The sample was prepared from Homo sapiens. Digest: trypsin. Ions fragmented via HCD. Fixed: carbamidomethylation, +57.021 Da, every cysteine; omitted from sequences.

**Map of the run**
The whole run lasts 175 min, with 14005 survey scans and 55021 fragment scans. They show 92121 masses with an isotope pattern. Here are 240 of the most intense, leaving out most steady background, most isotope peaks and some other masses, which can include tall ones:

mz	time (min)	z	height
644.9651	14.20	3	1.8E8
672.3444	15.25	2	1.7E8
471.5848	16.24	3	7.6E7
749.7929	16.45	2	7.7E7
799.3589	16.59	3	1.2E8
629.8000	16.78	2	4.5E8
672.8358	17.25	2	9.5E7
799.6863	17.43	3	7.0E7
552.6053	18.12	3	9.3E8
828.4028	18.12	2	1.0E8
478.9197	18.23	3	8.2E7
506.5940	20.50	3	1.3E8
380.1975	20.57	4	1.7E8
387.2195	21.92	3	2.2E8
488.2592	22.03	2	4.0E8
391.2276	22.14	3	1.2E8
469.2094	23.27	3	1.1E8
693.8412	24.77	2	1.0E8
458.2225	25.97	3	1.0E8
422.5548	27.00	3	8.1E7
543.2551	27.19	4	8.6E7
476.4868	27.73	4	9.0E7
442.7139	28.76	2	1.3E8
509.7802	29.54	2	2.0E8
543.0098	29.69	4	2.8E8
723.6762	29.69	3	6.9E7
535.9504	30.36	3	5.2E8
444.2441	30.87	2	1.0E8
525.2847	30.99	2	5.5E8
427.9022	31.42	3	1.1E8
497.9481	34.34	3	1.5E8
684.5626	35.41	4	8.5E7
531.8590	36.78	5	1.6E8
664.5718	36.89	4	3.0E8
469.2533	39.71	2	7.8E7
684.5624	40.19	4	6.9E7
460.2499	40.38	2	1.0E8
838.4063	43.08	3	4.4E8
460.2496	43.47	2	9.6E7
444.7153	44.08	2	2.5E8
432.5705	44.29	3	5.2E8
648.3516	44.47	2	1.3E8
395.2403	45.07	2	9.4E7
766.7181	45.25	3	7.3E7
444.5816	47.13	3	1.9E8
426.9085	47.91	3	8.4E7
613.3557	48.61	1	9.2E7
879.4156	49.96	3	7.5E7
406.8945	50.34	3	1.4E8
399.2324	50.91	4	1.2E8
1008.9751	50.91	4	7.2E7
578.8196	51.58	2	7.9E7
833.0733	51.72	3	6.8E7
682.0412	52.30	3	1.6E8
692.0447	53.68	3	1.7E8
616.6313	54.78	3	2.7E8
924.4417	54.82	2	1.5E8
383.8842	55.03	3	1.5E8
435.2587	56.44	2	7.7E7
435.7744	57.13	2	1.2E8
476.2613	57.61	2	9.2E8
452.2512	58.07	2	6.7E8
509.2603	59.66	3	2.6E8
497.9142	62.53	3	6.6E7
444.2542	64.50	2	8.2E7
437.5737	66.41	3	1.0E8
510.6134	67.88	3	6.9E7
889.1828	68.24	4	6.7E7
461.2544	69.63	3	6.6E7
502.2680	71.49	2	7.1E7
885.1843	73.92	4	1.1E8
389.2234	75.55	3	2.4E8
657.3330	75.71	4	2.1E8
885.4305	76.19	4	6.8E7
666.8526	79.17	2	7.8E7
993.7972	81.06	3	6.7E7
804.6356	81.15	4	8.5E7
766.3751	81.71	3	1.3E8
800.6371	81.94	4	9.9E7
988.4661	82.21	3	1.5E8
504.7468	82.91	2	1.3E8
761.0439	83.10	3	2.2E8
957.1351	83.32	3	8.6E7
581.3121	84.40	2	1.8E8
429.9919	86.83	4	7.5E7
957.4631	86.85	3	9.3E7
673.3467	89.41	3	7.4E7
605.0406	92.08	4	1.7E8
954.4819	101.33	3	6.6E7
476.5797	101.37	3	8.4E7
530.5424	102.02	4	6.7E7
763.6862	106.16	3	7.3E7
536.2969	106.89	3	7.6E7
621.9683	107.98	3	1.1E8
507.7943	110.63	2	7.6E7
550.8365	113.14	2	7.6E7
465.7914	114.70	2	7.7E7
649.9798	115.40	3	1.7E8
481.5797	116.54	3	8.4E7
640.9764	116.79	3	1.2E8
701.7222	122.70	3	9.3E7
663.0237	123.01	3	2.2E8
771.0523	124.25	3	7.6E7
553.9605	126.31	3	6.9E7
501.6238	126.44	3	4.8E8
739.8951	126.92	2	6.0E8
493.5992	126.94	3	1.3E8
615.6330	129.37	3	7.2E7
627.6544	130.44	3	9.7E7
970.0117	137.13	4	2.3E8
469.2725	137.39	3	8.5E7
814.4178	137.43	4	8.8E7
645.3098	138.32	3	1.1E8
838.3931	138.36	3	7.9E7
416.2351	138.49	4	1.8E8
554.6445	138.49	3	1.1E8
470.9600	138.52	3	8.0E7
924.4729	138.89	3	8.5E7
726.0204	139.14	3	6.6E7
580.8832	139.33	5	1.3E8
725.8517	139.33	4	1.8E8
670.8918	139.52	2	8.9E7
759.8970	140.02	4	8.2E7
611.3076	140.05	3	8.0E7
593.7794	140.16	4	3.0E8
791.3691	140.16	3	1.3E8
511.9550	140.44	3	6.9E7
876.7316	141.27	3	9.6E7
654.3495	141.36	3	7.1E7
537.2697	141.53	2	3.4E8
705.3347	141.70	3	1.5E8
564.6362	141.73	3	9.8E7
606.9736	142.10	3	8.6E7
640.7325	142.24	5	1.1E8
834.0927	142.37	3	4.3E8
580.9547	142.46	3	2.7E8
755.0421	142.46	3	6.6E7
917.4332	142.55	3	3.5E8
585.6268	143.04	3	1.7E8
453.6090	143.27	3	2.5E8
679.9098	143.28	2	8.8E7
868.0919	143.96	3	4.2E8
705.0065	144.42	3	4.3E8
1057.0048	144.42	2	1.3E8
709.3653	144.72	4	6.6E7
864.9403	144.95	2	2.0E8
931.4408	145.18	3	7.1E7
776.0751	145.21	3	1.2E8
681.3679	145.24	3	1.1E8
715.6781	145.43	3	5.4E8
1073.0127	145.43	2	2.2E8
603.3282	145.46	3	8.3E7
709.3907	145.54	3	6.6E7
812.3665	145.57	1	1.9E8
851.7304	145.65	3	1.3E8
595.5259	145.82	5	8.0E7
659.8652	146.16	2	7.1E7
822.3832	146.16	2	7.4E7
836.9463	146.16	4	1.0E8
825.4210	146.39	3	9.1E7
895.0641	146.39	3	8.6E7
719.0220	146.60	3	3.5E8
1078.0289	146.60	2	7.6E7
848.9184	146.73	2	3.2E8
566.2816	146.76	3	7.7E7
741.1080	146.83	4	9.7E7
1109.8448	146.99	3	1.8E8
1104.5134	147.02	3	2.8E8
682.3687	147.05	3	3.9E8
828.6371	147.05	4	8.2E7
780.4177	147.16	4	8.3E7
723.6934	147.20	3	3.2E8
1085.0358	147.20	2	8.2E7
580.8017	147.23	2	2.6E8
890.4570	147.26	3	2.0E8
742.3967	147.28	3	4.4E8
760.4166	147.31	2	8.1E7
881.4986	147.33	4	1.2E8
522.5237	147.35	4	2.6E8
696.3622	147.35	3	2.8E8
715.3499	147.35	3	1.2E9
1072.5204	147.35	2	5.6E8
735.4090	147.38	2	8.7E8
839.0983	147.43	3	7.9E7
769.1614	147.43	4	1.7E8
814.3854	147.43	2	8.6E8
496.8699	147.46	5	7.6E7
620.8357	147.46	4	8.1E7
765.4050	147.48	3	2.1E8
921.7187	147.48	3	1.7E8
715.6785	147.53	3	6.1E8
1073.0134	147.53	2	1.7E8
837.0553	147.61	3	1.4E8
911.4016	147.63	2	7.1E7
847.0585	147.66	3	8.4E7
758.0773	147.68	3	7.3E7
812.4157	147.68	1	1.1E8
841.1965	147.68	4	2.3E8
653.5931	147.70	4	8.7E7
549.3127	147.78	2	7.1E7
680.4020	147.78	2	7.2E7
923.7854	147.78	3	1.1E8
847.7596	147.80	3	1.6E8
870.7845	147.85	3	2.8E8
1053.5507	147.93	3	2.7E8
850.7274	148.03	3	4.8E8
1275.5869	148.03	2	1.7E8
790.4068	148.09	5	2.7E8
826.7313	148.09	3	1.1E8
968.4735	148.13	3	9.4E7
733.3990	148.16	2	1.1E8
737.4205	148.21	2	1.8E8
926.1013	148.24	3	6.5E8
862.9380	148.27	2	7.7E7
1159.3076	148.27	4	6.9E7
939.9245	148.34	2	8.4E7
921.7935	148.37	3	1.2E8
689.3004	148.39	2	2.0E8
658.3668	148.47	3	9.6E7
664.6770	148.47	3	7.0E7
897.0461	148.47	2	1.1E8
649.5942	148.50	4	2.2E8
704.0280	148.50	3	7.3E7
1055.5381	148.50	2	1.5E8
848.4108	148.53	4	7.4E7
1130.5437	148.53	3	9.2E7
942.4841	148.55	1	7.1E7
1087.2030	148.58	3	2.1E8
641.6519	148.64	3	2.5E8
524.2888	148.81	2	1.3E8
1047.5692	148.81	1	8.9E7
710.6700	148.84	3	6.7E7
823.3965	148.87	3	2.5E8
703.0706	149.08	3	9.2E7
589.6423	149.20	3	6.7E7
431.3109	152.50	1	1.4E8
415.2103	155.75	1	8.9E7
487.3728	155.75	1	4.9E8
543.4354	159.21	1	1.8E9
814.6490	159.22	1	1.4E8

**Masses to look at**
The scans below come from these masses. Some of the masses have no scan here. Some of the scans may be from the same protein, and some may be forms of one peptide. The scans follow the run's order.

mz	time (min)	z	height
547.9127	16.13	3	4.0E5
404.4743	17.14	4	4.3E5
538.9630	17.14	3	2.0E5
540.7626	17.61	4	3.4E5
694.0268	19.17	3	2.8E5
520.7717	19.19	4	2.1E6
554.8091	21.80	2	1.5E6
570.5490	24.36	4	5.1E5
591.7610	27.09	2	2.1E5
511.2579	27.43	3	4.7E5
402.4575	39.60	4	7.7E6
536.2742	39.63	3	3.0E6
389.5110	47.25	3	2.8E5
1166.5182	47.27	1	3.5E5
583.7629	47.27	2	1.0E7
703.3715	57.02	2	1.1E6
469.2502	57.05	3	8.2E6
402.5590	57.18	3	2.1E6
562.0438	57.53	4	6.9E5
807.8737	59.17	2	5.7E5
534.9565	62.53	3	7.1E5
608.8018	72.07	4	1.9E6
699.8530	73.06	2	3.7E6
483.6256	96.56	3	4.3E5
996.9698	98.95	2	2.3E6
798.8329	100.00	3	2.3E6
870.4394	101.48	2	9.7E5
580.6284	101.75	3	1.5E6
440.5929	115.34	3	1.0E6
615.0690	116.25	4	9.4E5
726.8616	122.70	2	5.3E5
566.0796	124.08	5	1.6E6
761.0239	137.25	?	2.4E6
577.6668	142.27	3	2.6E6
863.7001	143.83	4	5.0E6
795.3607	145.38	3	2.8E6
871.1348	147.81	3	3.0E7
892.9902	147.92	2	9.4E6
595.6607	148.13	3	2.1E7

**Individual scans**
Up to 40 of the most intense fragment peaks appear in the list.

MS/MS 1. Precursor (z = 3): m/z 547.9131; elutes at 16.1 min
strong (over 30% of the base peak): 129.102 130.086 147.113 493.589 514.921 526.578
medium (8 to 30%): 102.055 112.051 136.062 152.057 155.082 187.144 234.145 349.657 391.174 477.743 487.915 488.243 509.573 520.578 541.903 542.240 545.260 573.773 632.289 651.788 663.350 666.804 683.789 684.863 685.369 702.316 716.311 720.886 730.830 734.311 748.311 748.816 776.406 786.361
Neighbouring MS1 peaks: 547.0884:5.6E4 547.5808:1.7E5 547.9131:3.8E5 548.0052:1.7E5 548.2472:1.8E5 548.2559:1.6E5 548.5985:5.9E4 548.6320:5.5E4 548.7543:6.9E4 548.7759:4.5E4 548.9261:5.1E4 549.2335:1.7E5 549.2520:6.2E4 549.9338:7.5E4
Fragment annotation: y1 147.113; y12^3+ 509.573; b11^2+ 683.789; b12^2+ 748.311; y1-H2O 129.102; y1-NH3 130.086; prec-CH4SO^3+ 526.578; prec-H2O^3+ 541.903; prec-NH3^3+ 542.240; immonium E 102.055; b12^2+ iso1 748.816
Best candidate: DTETRERM[Oxidation]EAMEK (confidence 0.40) or DTETRERMEAM[Oxidation]EK (confidence 0.20)
These differ only in where the modification sits.

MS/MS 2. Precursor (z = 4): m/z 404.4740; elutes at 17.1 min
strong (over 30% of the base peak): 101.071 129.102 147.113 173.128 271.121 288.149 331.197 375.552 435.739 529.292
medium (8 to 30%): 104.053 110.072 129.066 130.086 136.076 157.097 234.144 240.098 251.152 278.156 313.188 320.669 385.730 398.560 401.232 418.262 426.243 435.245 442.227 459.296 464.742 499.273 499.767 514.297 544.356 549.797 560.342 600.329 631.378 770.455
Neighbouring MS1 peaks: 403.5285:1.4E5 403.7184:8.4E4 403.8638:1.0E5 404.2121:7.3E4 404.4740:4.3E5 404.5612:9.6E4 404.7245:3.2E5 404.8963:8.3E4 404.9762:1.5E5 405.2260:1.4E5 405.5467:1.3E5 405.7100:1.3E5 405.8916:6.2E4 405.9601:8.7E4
Fragment annotation: y1 147.113; y2 234.144; y3 331.197; y4 459.296; y5 560.342; y6 631.378; b2 288.149; b3 401.232; b4 529.292; b5 600.329; y1-H2O 129.102; y1-NH3 130.086; y3-H2O 313.188; y3-H2O^2+ 157.097; y8-H2O^2+ 435.245; y8-NH3^2+ 435.739; y9-H2O^2+ 499.273; y9-NH3^2+ 499.767; b2-NH3 271.121; immonium Q 101.071; immonium M 104.053
Best candidate: MRIQAQQQATKPSK (confidence 0.99)

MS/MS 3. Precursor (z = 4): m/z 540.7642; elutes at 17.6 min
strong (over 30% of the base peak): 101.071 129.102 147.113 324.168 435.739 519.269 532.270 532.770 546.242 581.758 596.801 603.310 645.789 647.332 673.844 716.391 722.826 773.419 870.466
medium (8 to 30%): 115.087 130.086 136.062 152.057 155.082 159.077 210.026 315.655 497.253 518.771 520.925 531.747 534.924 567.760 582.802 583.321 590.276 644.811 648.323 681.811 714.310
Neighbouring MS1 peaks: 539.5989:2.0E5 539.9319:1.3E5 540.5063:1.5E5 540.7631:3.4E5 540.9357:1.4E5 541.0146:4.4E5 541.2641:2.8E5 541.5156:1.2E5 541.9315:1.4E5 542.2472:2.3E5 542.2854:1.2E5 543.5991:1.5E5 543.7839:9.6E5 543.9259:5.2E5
Fragment annotation: y1 147.113; y5 532.270; y6 603.310; y7 716.391; y8 773.419; y9 870.466; y9^2+ 435.739; b9^2+ 546.242; b10^2+ 581.758; b11^2+ 645.789; b13^2+ 722.826; y1-H2O 129.102; y1-NH3 130.086; b9-H3PO4^2+ 497.253; b10-H3PO4^2+ 532.770; b11-H3PO4^2+ 596.801; b13-H3PO4^2+ 673.844; b13-NH3^2+ 714.310; PG internal 155.082; immonium Q 101.071
Best candidate: TRSS[Phospho]RHTQGAQPGLADQAAK (confidence 0.25) or TRSSRHT[Phospho]QGAQPGLADQAAK (confidence 0.20) or TRS[Phospho]SRHTQGAQPGLADQAAK (confidence 0.20) or T[Phospho]RSSRHTQGAQPGLADQAAK (confidence 0.20)
These differ only in where the modification sits.

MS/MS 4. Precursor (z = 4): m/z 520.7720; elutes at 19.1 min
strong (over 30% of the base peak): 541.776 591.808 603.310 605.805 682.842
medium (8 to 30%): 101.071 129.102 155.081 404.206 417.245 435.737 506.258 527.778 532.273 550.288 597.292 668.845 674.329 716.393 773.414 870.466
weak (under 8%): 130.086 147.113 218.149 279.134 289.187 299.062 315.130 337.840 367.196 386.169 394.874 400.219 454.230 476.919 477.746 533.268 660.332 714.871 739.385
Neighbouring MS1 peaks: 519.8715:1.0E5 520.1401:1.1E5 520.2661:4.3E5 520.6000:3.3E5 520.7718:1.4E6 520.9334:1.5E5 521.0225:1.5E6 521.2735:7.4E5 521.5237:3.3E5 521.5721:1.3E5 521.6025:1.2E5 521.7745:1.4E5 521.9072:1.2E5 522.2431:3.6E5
Fragment annotation: y1 147.113; y2 218.149; y3 289.187; y4 417.245; y5 532.273; y6 603.310; y7 716.393; y8 773.414; y9 870.466; y9^2+ 435.737; y16^3+ 550.288; b8^2+ 477.746; b9^2+ 506.258; b9^3+ 337.840; b10^2+ 541.776; b11^2+ 605.805; b11^3+ 404.206; b13^2+ 682.842; b14^2+ 739.385; y1-H2O 129.102; y1-NH3 130.086; y4-NH3 400.219; b11-NH3^2+ 597.292; b13-NH3^2+ 674.329; PG internal 155.081; ADQ internal 315.130; ADQA internal 386.169; PGLAD internal 454.230; immonium Q 101.071
Best candidate: TRSSRHTQGAQPGLADQAAK (confidence 0.99)

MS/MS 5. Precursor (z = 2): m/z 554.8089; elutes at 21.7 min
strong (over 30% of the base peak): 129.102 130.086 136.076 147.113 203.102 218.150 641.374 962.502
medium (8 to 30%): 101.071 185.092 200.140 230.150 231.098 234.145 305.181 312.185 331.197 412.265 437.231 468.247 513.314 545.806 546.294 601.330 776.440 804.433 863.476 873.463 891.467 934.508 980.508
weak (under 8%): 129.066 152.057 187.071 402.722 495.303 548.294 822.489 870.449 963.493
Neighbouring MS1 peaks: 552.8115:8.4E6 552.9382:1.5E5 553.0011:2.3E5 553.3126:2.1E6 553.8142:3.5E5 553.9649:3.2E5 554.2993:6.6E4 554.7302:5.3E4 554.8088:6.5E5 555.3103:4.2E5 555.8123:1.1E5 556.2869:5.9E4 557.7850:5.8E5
Fragment annotation: y1 147.113; y2 218.150; y3 305.181; y4 468.247; b4 412.265; b5 513.314; b6 641.374; b7 804.433; b7^2+ 402.722; b8 891.467; b9 962.502; y1-H2O 129.102; y1-NH3 130.086; y2-H2O 200.140; y9-H2O 934.508; b5-H2O 495.303; b6-H2O^2+ 312.185; b8-H2O 873.463; b8-H2O^2+ 437.231; a7 776.440; a8 863.476; prec-H2O^2+ 545.806; prec-NH3^2+ 546.294; immonium Q 101.071; immonium Y 136.076
Best candidate: RAALTQYSAK (confidence 0.99)

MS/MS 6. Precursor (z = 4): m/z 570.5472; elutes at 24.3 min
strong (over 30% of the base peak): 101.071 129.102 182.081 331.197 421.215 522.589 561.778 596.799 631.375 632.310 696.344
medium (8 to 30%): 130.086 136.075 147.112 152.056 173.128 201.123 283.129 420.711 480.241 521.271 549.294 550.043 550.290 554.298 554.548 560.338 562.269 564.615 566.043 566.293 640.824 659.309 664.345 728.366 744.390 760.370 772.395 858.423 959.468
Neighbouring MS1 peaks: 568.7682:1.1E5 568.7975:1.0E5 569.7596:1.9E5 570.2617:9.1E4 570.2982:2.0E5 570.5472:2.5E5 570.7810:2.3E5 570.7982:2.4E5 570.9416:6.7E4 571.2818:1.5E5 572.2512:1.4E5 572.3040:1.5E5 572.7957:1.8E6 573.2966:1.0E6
Fragment annotation: y1 147.112; y3 331.197; y5 560.338; y6 631.375; b9^2+ 596.799; b10^2+ 632.310; b11^2+ 696.344; b12^2+ 760.370; y1-H2O 129.102; y1-NH3 130.086; a1 101.071; prec-CH4SO^4+ 554.298; prec-NH3^4+ 566.043; immonium Y 136.075; prec-CH4SO^4+ iso1 554.548; prec-NH3^4+ iso1 566.293
Best candidate: QRAEYM[Oxidation]RIQAQQQATKPSK selected as M+1 (confidence 0.90)

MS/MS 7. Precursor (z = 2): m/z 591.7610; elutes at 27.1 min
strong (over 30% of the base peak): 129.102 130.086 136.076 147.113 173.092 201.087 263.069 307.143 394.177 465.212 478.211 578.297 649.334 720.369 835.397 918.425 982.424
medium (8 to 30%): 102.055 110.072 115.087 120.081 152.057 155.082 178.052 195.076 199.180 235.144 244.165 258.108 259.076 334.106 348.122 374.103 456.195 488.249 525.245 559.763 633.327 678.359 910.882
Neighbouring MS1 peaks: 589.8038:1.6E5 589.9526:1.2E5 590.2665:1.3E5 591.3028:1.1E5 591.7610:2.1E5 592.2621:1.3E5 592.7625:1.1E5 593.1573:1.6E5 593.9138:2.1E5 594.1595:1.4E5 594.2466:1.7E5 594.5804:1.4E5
Fragment annotation: y1 147.113; y2 307.143; y3 394.177; y4 465.212; y5 578.297; y6 649.334; y7 720.369; y8 835.397; y9 982.424; b2 201.087; b3 348.122; y1-H2O 129.102; y1-NH3 130.086; a2 173.092; prec-CH4SO^2+ 559.763; DAA internal 258.108; M[Oxidation]D internal 263.069; M[Oxidation]DA internal 334.106; immonium E 102.055
Best candidate: AEM[Oxidation]DAAIASCK (confidence 0.99)

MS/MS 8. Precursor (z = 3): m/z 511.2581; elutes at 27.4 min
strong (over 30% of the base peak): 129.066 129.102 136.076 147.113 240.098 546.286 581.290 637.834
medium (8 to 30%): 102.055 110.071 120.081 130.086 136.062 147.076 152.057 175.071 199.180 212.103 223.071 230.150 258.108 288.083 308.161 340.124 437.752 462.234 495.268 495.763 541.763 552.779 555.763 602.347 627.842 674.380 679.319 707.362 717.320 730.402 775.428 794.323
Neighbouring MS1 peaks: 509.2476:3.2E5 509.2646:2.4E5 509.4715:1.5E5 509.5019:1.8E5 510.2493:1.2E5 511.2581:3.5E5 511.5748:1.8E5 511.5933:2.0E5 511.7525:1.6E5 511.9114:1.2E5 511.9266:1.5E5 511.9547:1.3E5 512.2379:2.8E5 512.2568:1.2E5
Fragment annotation: y1 147.113; y5 546.286; y6 674.380; y7 775.428; y8^2+ 437.752; y9^2+ 495.268; y10^2+ 552.779; y11^2+ 581.290; y12^2+ 637.834; b2 258.108; y1-H2O 129.102; y1-NH3 130.086; b2-H2O 240.098; a1 102.055; SS-CO internal 147.076; SS internal 175.071; TK internal 230.150; GDD internal 288.083
Best candidate: EQLGDDVTKPSSQK (confidence 0.99)

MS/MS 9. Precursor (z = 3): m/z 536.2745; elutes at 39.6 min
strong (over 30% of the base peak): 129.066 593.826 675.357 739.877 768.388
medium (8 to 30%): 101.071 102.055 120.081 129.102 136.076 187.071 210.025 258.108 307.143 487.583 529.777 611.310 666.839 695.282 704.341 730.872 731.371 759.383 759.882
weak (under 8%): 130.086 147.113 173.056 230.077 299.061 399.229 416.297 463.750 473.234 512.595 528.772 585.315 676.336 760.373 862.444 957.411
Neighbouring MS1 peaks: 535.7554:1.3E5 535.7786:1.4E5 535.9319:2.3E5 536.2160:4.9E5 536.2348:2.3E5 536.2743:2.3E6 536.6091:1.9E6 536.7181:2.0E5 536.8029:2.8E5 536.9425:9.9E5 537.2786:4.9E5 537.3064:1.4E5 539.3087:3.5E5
Fragment annotation: y1 147.113; y7^2+ 399.229; y8^2+ 463.750; y10^2+ 593.826; y11^2+ 675.357; y12^2+ 739.877; y13^2+ 768.388; y13^3+ 512.595; b2 129.066; b3 258.108; y1-H2O 129.102; y1-NH3 130.086; y9-NH3^2+ 528.772; y10-NH3^2+ 585.315; y11-NH3^2+ 666.839; y12-H2O^2+ 730.872; y12-NH3^2+ 731.371; y13-H2O^2+ 759.383; y13-NH3^2+ 759.882; a2 101.071; GE internal 187.071; immonium E 102.055; immonium F 120.081; immonium Y 136.076
Best candidate: AGEYIFERGSRHGK (confidence 0.99)

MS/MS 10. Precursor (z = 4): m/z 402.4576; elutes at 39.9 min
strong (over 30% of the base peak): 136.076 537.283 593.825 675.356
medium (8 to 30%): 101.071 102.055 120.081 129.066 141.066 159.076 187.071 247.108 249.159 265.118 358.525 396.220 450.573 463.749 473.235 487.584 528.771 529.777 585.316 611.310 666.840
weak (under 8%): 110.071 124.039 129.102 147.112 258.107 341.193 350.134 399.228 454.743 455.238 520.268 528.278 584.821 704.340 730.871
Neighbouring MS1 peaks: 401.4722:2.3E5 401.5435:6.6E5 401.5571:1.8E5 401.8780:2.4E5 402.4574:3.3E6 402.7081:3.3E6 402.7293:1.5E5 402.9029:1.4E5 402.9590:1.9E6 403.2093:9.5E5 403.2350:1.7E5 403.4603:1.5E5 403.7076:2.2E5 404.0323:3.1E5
Same neutral mass as scan 9, in a different charge state and at about the same time. The peaks in common include that scan's b2, b3, y1, y7^2+, y8^2+, y10^2+ and y11^2+.
Fragment annotation: y1 147.112; y3 341.193; y7^2+ 399.228; y8^2+ 463.749; y9^2+ 537.283; y9^3+ 358.525; y10^2+ 593.825; y10^3+ 396.220; y11^2+ 675.356; y11^3+ 450.573; b2 129.066; b3 258.107; y1-H2O 129.102; y8-H2O^2+ 454.743; y8-NH3^2+ 455.238; y9-H2O^2+ 528.278; y9-NH3^2+ 528.771; y10-H2O^2+ 584.821; y10-NH3^2+ 585.316; y11-NH3^2+ 666.840; y12-H2O^2+ 730.871; a2 101.071; GE-CO internal 159.076; GE internal 187.071; GEY internal 350.134; immonium E 102.055; immonium H 110.071; immonium F 120.081; immonium Y 136.076
Best candidate: AGEYIFERGSRHGK (confidence 0.99)

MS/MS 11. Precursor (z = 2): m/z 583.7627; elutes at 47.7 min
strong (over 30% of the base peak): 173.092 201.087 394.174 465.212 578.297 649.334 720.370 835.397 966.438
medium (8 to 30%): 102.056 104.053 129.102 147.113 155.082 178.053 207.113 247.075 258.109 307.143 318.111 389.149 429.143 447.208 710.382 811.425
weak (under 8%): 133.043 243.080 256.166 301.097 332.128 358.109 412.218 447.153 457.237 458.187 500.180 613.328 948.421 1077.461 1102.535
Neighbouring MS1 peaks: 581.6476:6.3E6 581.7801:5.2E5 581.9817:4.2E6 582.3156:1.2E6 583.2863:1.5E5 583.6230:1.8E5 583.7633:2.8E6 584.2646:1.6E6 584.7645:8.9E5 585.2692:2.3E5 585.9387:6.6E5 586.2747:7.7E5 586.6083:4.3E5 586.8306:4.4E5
Compared with scan 7, the neutral mass is about 16.00 Da lighter. The peaks in common include scan 7's y1, y2, y3, y4, y5, y6, y7 and y8. Shifted by that mass: that scan's b3 to 332.128, y9 to 966.438.
Fragment annotation: y1 147.113; y2 307.143; y3 394.174; y4 465.212; y5 578.297; y6 649.334; y7 720.370; y8 835.397; y9 966.438; b2 201.087; b3 332.128; b4 447.153; y1-H2O 129.102; y9-H2O 948.421; y10-H2O 1077.461; b4-H2O 429.143; b5-H2O 500.180; a2 173.092; MD internal 247.075; AAI internal 256.166; DAA internal 258.109; MDA internal 318.111; MDAA internal 389.149; immonium E 102.056; immonium M 104.053; immonium C(cam) 133.043
Best candidate: AEMDAAIASCK (confidence 0.99)

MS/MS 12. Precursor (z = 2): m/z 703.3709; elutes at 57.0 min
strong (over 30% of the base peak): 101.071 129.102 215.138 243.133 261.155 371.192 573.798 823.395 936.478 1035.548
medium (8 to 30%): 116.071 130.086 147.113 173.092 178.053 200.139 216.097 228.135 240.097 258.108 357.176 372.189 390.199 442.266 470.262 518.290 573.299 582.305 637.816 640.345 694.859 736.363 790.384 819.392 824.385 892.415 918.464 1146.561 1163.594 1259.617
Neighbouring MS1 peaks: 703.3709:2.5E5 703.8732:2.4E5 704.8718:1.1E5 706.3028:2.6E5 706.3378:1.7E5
Fragment annotation: y1 147.113; y2 261.155; y3 390.199; y4 518.290; y6 736.363; y7 823.395; y8 936.478; y9 1035.548; y10 1163.594; y10^2+ 582.305; b2 243.133; b3 371.192; b4 470.262; b10^2+ 573.299; b11 1259.617; y1-H2O 129.102; y1-NH3 130.086; y3-H2O 372.189; y8-H2O 918.464; y10-NH3^2+ 573.798; y11-H2O^2+ 637.816; a2 215.138; a4 442.266; prec-NH3^2+ 694.859; QV-CO internal 200.139; QV internal 228.135; EQ-H2O internal 240.097; EQ internal 258.108; EQV internal 357.176; immonium Q 101.071
Best candidate: LEQVLSSMKENK (confidence 0.99)

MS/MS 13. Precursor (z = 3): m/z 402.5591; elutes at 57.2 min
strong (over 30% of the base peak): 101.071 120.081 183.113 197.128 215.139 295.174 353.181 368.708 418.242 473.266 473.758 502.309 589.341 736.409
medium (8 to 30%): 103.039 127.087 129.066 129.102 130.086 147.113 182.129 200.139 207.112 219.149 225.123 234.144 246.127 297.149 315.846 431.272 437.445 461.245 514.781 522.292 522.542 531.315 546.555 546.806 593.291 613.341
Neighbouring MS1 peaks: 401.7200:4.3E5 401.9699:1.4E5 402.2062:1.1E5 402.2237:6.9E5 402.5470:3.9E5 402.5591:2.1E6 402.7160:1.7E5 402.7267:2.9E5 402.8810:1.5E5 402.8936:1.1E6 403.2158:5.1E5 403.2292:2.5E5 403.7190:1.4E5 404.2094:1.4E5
Fragment annotation: y1 147.113; y3 431.272; y4 502.309; y5 589.341; y5^2+ 295.174; y6 736.409; y6^2+ 368.708; y7^2+ 418.242; y1-H2O 129.102; y1-NH3 130.086; y8-H2O^2+ 473.266; y8-NH3^2+ 473.758; b2-H2O 225.123; b3-H2O 353.181; a2 215.139; immonium Q 101.071; immonium F 120.081
Best candidate: ELQVFSAQRK (confidence 0.99)

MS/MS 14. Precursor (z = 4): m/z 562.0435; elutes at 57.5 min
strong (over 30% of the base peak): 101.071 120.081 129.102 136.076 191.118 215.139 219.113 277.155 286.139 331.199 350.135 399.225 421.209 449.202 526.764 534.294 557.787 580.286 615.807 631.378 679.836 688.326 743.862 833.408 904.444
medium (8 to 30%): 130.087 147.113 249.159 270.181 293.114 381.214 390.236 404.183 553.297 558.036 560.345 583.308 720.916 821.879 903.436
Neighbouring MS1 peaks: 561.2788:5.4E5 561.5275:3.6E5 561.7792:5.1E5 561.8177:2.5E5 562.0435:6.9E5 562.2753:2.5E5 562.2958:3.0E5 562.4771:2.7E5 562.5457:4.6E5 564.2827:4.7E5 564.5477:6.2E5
Relative to scan 2, this peptide measures about 630.28 Da heavier. The peaks in common include that scan's y1, y3, y5 and y6.
Fragment annotation: y1 147.113; y3 331.199; y5 560.345; y6 631.378; b9^2+ 580.286; b10^2+ 615.807; b11^2+ 679.836; b12^2+ 743.862; y1-H2O 129.102; y1-NH3 130.087; prec-NH3^4+ 557.787; immonium Q 101.071; immonium Y 136.076; prec-NH3^4+ iso1 558.036
Best candidate: [Gln->pyro-Glu]-QRAEYMRIQAQQQATKPSK (confidence 0.90)

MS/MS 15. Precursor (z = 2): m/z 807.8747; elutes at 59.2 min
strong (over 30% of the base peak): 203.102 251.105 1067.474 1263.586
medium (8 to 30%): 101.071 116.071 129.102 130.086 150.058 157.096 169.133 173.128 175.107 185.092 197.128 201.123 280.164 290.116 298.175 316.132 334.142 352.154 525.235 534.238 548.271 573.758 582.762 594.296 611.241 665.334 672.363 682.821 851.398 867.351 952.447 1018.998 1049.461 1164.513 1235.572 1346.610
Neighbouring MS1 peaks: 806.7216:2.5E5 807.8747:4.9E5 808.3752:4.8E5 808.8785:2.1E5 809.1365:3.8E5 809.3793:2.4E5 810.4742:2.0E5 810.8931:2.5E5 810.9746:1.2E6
Fragment annotation: y1 150.058; y2 251.105; y3 352.154; y5 548.271; b2 201.123; b5 594.296; b6 665.334; b8 851.398; b9 952.447; b10 1067.474; b10^2+ 534.238; b11 1164.513; b11^2+ 582.762; b12 1263.586; b13^2+ 682.821; y3-H2O 334.142; b10-H2O 1049.461; b10-H2O^2+ 525.235; b11-H2O^2+ 573.758; b13-H2O 1346.610; a2 173.128; PV-CO internal 169.133; TT-CO internal 175.107; TT-H2O internal 185.092; PV internal 197.128; TT internal 203.102; PVT-H2O internal 280.164; PVT internal 298.175; immonium Q 101.071
Best candidate: TVQQHAGETDPVTTM (confidence 0.99)

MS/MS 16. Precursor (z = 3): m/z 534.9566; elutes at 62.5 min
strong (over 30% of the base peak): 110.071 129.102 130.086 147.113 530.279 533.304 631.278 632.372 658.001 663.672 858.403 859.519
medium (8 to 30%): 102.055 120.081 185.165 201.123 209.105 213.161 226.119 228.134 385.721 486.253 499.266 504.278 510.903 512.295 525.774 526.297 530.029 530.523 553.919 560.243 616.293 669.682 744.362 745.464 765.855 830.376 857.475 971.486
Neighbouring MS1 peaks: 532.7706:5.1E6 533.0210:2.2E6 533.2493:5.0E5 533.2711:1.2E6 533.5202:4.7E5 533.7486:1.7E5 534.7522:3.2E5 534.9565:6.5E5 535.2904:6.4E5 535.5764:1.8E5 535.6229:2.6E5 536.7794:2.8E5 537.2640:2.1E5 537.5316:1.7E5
Fragment annotation: y1 147.113; y4 533.304; y5 632.372; y6 745.464; b5 560.243; b6 631.278; b7 744.362; b8 858.403; b9 971.486; b9^2+ 486.253; y1-H2O 129.102; y1-NH3 130.086; immonium E 102.055
Best candidate: SRSDNALNLVTERK (confidence 0.99)

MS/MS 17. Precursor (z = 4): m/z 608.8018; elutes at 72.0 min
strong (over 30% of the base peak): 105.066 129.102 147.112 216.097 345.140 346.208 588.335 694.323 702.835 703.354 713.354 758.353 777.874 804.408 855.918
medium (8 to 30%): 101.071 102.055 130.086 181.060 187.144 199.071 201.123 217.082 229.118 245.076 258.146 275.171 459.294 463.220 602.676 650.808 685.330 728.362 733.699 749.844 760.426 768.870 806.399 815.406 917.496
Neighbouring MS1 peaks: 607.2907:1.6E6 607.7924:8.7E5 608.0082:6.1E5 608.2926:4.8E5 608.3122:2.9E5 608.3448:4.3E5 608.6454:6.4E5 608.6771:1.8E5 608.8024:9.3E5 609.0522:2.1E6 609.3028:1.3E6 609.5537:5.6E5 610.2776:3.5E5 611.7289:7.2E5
Fragment annotation: y1 147.112; y2 275.171; y3 346.208; y4 459.294; y5 588.335; y6 703.354; y7 804.408; y8 917.496; b2 216.097; b3 345.140; b12^2+ 694.323; b12^3+ 463.220; b13^2+ 758.353; y1-H2O 129.102; y1-NH3 130.086; y2-NH3 258.146; b2-NH3 199.071; b13-NH3^2+ 749.844; EV-CO internal 201.123; TD internal 217.082; EV internal 229.118; ED internal 245.076; immonium Q 101.071; immonium E 102.055
Best candidate: SQEVEDKTRANEQLTDELAQK (confidence 0.99)

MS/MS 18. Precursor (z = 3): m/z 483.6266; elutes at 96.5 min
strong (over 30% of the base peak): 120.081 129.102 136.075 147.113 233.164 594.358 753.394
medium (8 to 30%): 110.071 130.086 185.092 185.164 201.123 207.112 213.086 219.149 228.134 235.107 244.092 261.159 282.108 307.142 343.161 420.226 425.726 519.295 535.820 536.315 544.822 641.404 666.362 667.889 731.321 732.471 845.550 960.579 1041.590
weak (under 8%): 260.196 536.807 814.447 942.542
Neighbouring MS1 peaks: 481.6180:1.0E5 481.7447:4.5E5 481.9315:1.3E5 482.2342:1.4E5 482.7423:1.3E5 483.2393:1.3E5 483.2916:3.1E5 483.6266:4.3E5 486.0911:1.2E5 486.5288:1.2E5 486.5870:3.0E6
Fragment annotation: y1 147.113; y6 732.471; y7 845.550; y8 960.579; y9^2+ 544.822; y10^2+ 594.358; y11^2+ 667.889; b2 261.159; y1-H2O 129.102; y1-NH3 130.086; y9-H2O^2+ 535.820; y9-NH3^2+ 536.315; a2 233.164; VQ internal 228.134; QD internal 244.092; VQD internal 343.161; immonium F 120.081
Best candidate: LFVQDLTTRVKK selected as M+1 (confidence 0.99)

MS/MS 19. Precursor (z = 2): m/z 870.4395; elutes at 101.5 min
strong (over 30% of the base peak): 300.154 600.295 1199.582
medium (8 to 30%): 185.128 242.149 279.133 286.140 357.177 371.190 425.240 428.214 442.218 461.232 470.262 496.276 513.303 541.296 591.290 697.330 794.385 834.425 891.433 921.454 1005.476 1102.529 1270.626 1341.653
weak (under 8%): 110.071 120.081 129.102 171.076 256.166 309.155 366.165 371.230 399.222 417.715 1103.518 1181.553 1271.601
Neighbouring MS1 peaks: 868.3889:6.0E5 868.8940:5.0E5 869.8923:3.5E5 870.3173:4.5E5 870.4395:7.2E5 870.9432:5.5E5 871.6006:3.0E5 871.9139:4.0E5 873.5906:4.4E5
Fragment annotation: y2 279.133; y3 366.165; y6 697.330; y7 794.385; y8 891.433; y10 1005.476; y11 1102.529; y12 1199.582; y12^2+ 600.295; y13 1270.626; y14 1341.653; b2 185.128; b3 300.154; b4 399.222; b5 470.262; b6 541.296; y12-H2O^2+ 591.290; a4 371.230; a6 513.303; VAA internal 242.149; ADV internal 286.140; PPGG internal 309.155; ADVA internal 357.177; immonium H 110.071
Best candidate: LADVAAPPGGPPPPHSPY (confidence 0.99)

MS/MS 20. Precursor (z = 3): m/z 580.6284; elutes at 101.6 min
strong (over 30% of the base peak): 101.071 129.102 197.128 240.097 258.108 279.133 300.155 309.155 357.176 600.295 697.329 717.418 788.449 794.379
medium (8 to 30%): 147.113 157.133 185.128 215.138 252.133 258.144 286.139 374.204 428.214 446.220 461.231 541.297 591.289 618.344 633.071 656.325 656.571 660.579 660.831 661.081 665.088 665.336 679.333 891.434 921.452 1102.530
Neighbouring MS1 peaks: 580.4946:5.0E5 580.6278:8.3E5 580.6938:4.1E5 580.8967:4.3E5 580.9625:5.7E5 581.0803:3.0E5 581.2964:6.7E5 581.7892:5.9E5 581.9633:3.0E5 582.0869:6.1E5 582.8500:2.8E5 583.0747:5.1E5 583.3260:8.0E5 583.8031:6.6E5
Same neutral mass as scan 19, in a different charge state and at about the same time. Shared peaks include that scan's b3, b6, y2, y6, y7, y8, y11 and y12^2+.
Fragment annotation: y2 279.133; y6 697.329; y7 794.379; y8 891.434; y8^2+ 446.220; y11 1102.530; y12^2+ 600.295; b2 185.128; b3 300.155; b6 541.297; y12-H2O^2+ 591.289; a2 157.133; PPG internal 252.133; ADV internal 286.139; PPGG internal 309.155; ADVA internal 357.176
Best candidate: LADVAAPPGGPPPPHSPY (confidence 0.90)

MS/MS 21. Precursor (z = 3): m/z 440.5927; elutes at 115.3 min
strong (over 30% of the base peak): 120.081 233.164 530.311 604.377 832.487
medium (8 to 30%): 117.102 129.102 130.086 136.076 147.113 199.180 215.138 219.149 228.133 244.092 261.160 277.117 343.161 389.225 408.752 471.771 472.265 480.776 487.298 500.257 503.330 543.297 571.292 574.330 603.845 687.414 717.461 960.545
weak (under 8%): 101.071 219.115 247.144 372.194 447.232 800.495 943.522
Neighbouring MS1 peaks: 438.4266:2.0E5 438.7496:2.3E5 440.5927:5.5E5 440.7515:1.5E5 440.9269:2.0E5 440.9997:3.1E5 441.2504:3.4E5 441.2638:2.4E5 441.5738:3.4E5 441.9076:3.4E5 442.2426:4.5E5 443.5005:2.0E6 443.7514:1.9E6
Fragment annotation: y1 147.113; y4 503.330; y5 604.377; y6 717.461; y7 832.487; y8 960.545; y8^2+ 480.776; y9^2+ 530.311; y10^2+ 603.845; b2 261.160; y1-H2O 129.102; y1-NH3 130.086; y8-NH3 943.522; y8-H2O^2+ 471.771; y8-NH3^2+ 472.265; a2 233.164; LT internal 215.138; FV-CO internal 219.149; VQ internal 228.133; QD internal 244.092; FV internal 247.144; VQD internal 343.161; immonium Q 101.071; immonium F 120.081
Best candidate: LFVQDLTTRVK (confidence 0.99)

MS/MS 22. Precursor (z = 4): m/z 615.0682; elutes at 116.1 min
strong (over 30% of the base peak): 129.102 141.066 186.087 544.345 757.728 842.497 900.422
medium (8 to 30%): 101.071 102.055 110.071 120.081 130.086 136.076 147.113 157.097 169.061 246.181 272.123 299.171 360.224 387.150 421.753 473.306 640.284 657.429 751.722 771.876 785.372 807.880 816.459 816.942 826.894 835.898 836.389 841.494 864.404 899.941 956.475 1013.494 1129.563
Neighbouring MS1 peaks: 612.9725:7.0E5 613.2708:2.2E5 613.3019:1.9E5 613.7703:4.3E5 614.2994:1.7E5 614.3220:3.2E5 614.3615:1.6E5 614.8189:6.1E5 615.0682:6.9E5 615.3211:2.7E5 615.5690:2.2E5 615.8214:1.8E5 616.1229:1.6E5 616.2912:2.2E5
Fragment annotation: y1 147.113; y2 246.181; y3 360.224; y4 473.306; y5 544.345; y6 657.429; y15^2+ 816.459; y20^3+ 757.728; b2 186.087; b14^2+ 785.372; b15^2+ 835.898; b16^2+ 900.422; y1-H2O 129.102; y1-NH3 130.086; b2-NH3 169.061; b15-H2O^2+ 826.894; AIN internal 299.171; PRCPE internal 640.284; immonium E 102.055
Best candidate: ANPRCPESLTRDTATEIAINVK selected as M+1 (confidence 0.90)

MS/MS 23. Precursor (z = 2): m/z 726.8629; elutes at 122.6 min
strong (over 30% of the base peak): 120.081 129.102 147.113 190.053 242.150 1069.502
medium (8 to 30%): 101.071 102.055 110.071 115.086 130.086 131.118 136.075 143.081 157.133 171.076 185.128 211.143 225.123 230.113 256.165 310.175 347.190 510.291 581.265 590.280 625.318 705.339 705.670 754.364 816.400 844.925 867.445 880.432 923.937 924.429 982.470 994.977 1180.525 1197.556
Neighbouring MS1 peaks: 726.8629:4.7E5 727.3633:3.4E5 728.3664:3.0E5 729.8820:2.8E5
Fragment annotation: y1 147.113; y2 310.175; y4 510.291; y5 625.318; y6 754.364; y7 867.445; y8 982.470; y9 1069.502; y10 1197.556; b2 143.081; b3 256.165; y1-H2O 129.102; y1-NH3 130.086; y10-NH3 1180.525; y10-H2O^2+ 590.280; a2 115.086; AL-CO internal 157.133; AL internal 185.128; LQ internal 242.150; immonium Q 101.071; immonium E 102.055; immonium Y 136.075
Best candidate: AALQSDLEDSLYK (confidence 0.99)

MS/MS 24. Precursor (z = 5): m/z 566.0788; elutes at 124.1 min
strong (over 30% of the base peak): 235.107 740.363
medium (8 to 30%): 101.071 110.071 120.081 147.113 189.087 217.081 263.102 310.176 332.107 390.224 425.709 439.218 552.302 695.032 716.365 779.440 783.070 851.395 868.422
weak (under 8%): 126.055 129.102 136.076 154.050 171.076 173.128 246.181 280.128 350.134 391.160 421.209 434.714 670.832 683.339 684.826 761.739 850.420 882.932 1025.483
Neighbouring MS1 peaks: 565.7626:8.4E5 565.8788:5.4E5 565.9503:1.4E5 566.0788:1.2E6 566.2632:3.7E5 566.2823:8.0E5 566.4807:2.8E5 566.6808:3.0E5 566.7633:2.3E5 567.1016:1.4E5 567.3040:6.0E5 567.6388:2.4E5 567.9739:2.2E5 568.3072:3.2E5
Fragment annotation: y1 147.113; y2 246.181; y7 779.440; y7^2+ 390.224; y18^3+ 716.365; y20^3+ 783.070; b2 217.081; b3 332.107; y1-H2O 129.102; a2 189.087; DFS internal 350.134; immonium H 110.071; immonium F 120.081; immonium Y 136.076
Best candidate: SEDFSLPAYM[Oxidation]DRRDHPLPEVAHVK selected as M+1 (confidence 0.55) or SEDFSLPAYMDRRDHP[Oxidation]LPEVAHVK selected as M+1 (confidence 0.15) or SEDFSLP[Oxidation]AYMDRRDHPLPEVAHVK selected as M+1 (confidence 0.15)
These differ only in where the modification sits.

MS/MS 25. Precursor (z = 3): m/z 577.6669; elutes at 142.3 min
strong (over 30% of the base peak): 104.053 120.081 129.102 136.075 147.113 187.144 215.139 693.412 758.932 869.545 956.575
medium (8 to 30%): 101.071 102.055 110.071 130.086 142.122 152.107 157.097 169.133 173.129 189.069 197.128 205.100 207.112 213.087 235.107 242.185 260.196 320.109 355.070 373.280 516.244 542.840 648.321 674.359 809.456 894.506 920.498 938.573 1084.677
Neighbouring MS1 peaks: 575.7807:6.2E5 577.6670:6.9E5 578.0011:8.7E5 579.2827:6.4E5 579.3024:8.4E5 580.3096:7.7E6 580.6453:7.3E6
Fragment annotation: y1 147.113; y2 260.196; y3 373.280; y3^2+ 187.144; y8 869.545; y9 956.575; y10 1084.677; y10^2+ 542.840; y13^2+ 693.412; y14^2+ 758.932; y15^2+ 809.456; b2 215.139; y1-H2O 129.102; y1-NH3 130.086; y2-H2O 242.185; y9-H2O 938.573; b2-H2O 197.128; MG internal 189.069; MGM internal 320.109; immonium M 104.053
Best candidate: LTMGMLKSPNTAILIK (confidence 0.99)

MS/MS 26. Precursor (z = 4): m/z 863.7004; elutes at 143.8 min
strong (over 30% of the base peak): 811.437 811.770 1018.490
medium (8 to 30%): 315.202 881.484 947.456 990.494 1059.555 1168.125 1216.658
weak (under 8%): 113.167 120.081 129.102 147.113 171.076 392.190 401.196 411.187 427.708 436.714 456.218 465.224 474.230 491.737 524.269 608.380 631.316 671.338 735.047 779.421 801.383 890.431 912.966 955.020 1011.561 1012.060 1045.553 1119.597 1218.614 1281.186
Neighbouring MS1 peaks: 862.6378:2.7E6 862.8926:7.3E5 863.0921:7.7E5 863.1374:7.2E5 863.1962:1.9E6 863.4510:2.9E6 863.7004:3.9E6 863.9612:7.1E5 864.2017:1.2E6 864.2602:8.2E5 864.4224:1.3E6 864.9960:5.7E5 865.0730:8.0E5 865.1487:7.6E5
Fragment annotation: y1 147.113; y3 315.202; y6 608.380; y18^2+ 881.484; y19^2+ 955.020; y20^2+ 1011.561; y22^2+ 1119.597; y23^2+ 1168.125; y24^2+ 1216.658; y24^3+ 811.437; b7 631.316; b10 890.431; b11 947.456; b11^2+ 474.230; b12 1018.490; y1-H2O 129.102; b5-NH3 456.218; b9-H2O 801.383; b9-H2O^2+ 401.196; b10-H2O^2+ 436.714; b11-H2O^2+ 465.224; a12 990.494; PPSE internal 411.187; PPSEL internal 524.269; PPSELF internal 671.338; immonium F 120.081; y24^3+ iso1 811.770; y20^2+ iso1 1012.060
Best candidate: TRSAGSASTAGAPPSELFPGPGERSLVGFGPPVPAK selected as M+2 (confidence 0.90)

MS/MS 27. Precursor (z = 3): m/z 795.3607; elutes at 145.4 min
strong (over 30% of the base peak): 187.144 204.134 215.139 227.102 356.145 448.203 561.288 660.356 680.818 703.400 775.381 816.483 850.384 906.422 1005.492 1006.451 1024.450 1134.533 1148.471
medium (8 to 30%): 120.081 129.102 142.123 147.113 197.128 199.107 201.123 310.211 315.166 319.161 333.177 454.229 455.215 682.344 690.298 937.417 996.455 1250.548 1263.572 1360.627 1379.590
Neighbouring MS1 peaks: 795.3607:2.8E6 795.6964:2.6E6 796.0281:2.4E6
Fragment annotation: y1 147.113; y2 204.134; y3 333.177; y4 448.203; y5 561.288; y6 660.356; y7 775.381; y8 906.422; y9 1005.492; y10 1134.533; y11 1263.572; y12 1360.627; y12^2+ 680.818; b7 850.384; b8 937.417; b9 1024.450; b11 1250.548; b12 1379.590; b12^2+ 690.298; y1-H2O 129.102; y3-H2O 315.166; a9 996.455; PE-CO internal 199.107; PE internal 227.102; PEE internal 356.145; PEEV internal 455.215; immonium F 120.081
Best candidate: GCTERFVSSPEEVMDVIDEGK (confidence 0.99)

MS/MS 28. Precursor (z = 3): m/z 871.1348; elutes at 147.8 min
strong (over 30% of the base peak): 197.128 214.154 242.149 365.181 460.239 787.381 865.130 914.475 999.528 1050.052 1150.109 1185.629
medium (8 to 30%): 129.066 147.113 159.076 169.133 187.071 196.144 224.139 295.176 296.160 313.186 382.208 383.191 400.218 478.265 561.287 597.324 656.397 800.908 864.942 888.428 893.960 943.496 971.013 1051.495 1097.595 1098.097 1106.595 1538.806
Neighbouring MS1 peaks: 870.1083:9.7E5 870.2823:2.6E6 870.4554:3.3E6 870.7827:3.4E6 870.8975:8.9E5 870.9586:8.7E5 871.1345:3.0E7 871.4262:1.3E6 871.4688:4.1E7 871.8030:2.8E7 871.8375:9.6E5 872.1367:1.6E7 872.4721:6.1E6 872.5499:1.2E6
Fragment annotation: y1 147.113; y4 460.239; y5 561.287; y7 787.381; y15^2+ 800.908; y16^2+ 864.942; y17^2+ 914.475; y18^2+ 971.013; y19^2+ 999.528; y20^2+ 1050.052; y21^2+ 1106.595; y22^2+ 1150.109; y23^2+ 1185.629; b2 242.149; b3 313.186; b4 400.218; y21-H2O^2+ 1097.595; b2-H2O 224.139; b3-H2O 295.176; b3-NH3 296.160; b4-H2O 382.208; b4-NH3 383.191; b6-NH3 597.324; a2 214.154; prec-H2O^3+ 865.130; AS internal 159.076; y21-H2O^2+ iso1 1098.097
Best candidate: QIASLTGLVQSALLRGSEPETPSEK (confidence 0.99)

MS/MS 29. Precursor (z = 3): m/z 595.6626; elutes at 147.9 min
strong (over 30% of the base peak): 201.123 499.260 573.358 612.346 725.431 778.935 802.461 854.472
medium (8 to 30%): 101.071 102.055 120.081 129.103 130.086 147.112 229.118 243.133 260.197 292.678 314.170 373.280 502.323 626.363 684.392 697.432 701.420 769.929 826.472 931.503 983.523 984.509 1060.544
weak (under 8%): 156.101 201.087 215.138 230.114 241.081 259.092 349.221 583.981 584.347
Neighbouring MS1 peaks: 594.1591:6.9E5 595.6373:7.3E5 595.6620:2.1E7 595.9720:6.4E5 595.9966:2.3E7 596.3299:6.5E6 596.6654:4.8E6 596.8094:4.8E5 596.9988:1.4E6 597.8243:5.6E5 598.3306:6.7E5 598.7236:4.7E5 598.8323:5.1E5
Fragment annotation: y1 147.112; y2 260.197; y3 373.280; y4 502.323; y5 573.358; y6 701.420; y7 802.461; y8 931.503; y9 1060.544; y13^2+ 778.935; b2 229.118; b4 499.260; b5 612.346; b6 725.431; b7 854.472; b8 983.523; y1-H2O 129.103; y1-NH3 130.086; y6-NH3 684.392; y13-H2O^2+ 769.929; y14-H2O^2+ 826.472; a2 201.123; a5 584.347; a6 697.432; AE internal 201.087; LE-CO internal 215.138; TQ internal 230.114; EE-H2O internal 241.081; LE internal 243.133; EE internal 259.092; AEL internal 314.170; immonium Q 101.071; immonium E 102.055
Best candidate: DINRLLEETQAELLK (confidence 0.99)

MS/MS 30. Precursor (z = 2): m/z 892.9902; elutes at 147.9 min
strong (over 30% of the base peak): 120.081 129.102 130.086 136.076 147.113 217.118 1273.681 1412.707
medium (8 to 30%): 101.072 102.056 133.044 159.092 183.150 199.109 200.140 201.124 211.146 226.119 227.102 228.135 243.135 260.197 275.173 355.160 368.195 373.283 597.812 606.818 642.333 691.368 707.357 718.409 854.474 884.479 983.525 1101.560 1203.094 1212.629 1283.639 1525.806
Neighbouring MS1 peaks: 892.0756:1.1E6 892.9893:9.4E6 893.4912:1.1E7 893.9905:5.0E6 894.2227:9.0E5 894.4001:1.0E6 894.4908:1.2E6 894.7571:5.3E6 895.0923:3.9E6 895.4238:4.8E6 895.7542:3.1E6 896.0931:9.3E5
Same neutral mass as scan 29, in a different charge state and at about the same time. Recurring here: scan 29's b7, b8, y1, y2 and y3.
Fragment annotation: y1 147.113; y2 260.197; y3 373.283; b7 854.474; b8 983.525; b10 1212.629; b10^2+ 606.818; b11 1283.639; b11^2+ 642.333; b12 1412.707; b13 1525.806; y1-H2O 129.102; y1-NH3 130.086; b10-H2O^2+ 597.812; a2 201.124; prec-NH3^2+ 884.479; immonium Q 101.072; immonium E 102.056
Best candidate: DINRLLEETQAELLK (confidence 0.99)

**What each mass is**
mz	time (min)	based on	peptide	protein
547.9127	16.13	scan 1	DTETRERM[Oxidation]EAMEK (only a guess)	SRCIN1, if the peptide is right
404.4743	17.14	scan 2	MRIQAQQQATKPSK	SRCIN1
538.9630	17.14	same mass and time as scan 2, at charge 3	MRIQAQQQATKPSK	SRCIN1
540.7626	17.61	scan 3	TRSS[Phospho]RHTQGAQPGLADQAAK (site uncertain)	SRCIN1
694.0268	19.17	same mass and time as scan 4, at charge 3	TRSSRHTQGAQPGLADQAAK	SRCIN1
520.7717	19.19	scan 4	TRSSRHTQGAQPGLADQAAK	SRCIN1
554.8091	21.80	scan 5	RAALTQYSAK	SRCIN1
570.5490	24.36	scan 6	QRAEYM[Oxidation]RIQAQQQATKPSK selected as M+1	SRCIN1
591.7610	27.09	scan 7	AEM[Oxidation]DAAIASCK	ALDH6A1
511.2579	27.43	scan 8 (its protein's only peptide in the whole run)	EQLGDDVTKPSSQK	DGKH (rests on one peptide)
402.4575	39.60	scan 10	AGEYIFERGSRHGK	ALDH6A1
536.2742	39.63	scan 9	AGEYIFERGSRHGK	ALDH6A1
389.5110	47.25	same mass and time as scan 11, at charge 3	AEMDAAIASCK	ALDH6A1
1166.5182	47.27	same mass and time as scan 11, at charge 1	AEMDAAIASCK	ALDH6A1
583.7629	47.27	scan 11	AEMDAAIASCK	ALDH6A1
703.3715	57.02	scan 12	LEQVLSSMKENK	IDH3B
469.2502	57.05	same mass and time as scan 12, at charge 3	LEQVLSSMKENK	IDH3B
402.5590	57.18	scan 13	ELQVFSAQRK	PRICKLE1
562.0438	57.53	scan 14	[Gln->pyro-Glu]-QRAEYMRIQAQQQATKPSK	SRCIN1
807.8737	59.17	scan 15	TVQQHAGETDPVTTM	HAGH
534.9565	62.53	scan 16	SRSDNALNLVTERK	PRICKLE1
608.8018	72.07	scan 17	SQEVEDKTRANEQLTDELAQK	KIF5C
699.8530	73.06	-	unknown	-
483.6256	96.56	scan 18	LFVQDLTTRVKK selected as M+1	KIF5C
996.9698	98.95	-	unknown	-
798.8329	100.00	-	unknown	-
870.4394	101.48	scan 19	LADVAAPPGGPPPPHSPY	SRCIN1
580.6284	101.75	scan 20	LADVAAPPGGPPPPHSPY	SRCIN1
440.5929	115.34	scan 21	LFVQDLTTRVK	KIF5C
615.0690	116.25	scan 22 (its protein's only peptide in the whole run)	ANPRCPESLTRDTATEIAINVK selected as M+1	DGKH (rests on one peptide)
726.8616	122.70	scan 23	AALQSDLEDSLYK	SRCIN1
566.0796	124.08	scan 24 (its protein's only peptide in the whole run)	SEDFSLPAYM[Oxidation]DRRDHPLPEVAHVK selected as M+1 (site uncertain)	COX4I1 (rests on one peptide)
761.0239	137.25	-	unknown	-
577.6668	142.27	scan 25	LTMGMLKSPNTAILIK	SRCIN1
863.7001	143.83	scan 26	TRSAGSASTAGAPPSELFPGPGERSLVGFGPPVPAK selected as M+2	SRCIN1
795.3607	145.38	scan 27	GCTERFVSSPEEVMDVIDEGK	KIF5C
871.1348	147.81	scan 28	QIASLTGLVQSALLRGSEPETPSEK	SRCIN1
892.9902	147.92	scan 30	DINRLLEETQAELLK	SRCIN1
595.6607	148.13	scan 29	DINRLLEETQAELLK	SRCIN1

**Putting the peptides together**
- Scans 2, 3, 4, 5, 6, 14, 19, 20, 23, 25, 26, 28, 29 and 30: 10 peptides of SRC kinase signaling inhibitor 1 (SRCIN1, Q9C0H9). These scans cover residues 116-135, 218-233, 441-453, 478-495, 527-562, 576-600, 919-943 and 1127-1145 of its 1183 residues. Scan 1 may belong here too.
- Scans 7, 9, 10 and 11: 2 peptides of Methylmalonate-semialdehyde/malonate-semialdehyde dehydrogenase [acylating], mitochondrial (ALDH6A1, Q02252). These scans cover residues 77-87 and 265-278 of its 535 residues.
- Scans 8 and 22: 2 peptides of Diacylglycerol kinase eta (DGKH, Q86XP1). These scans cover residues 597-610 and 1034-1055 of its 1220 residues.
- Scans 13 and 16: 2 peptides of Prickle-like protein 1 (PRICKLE1, Q96MT3). These scans cover residues 96-105 and 681-694 of its 831 residues.
- Scans 17, 18, 21 and 27: 4 peptides of Kinesin heavy chain isoform 5C (KIF5C, O60282). These scans cover residues 168-188, 502-522 and 804-815 of its 957 residues.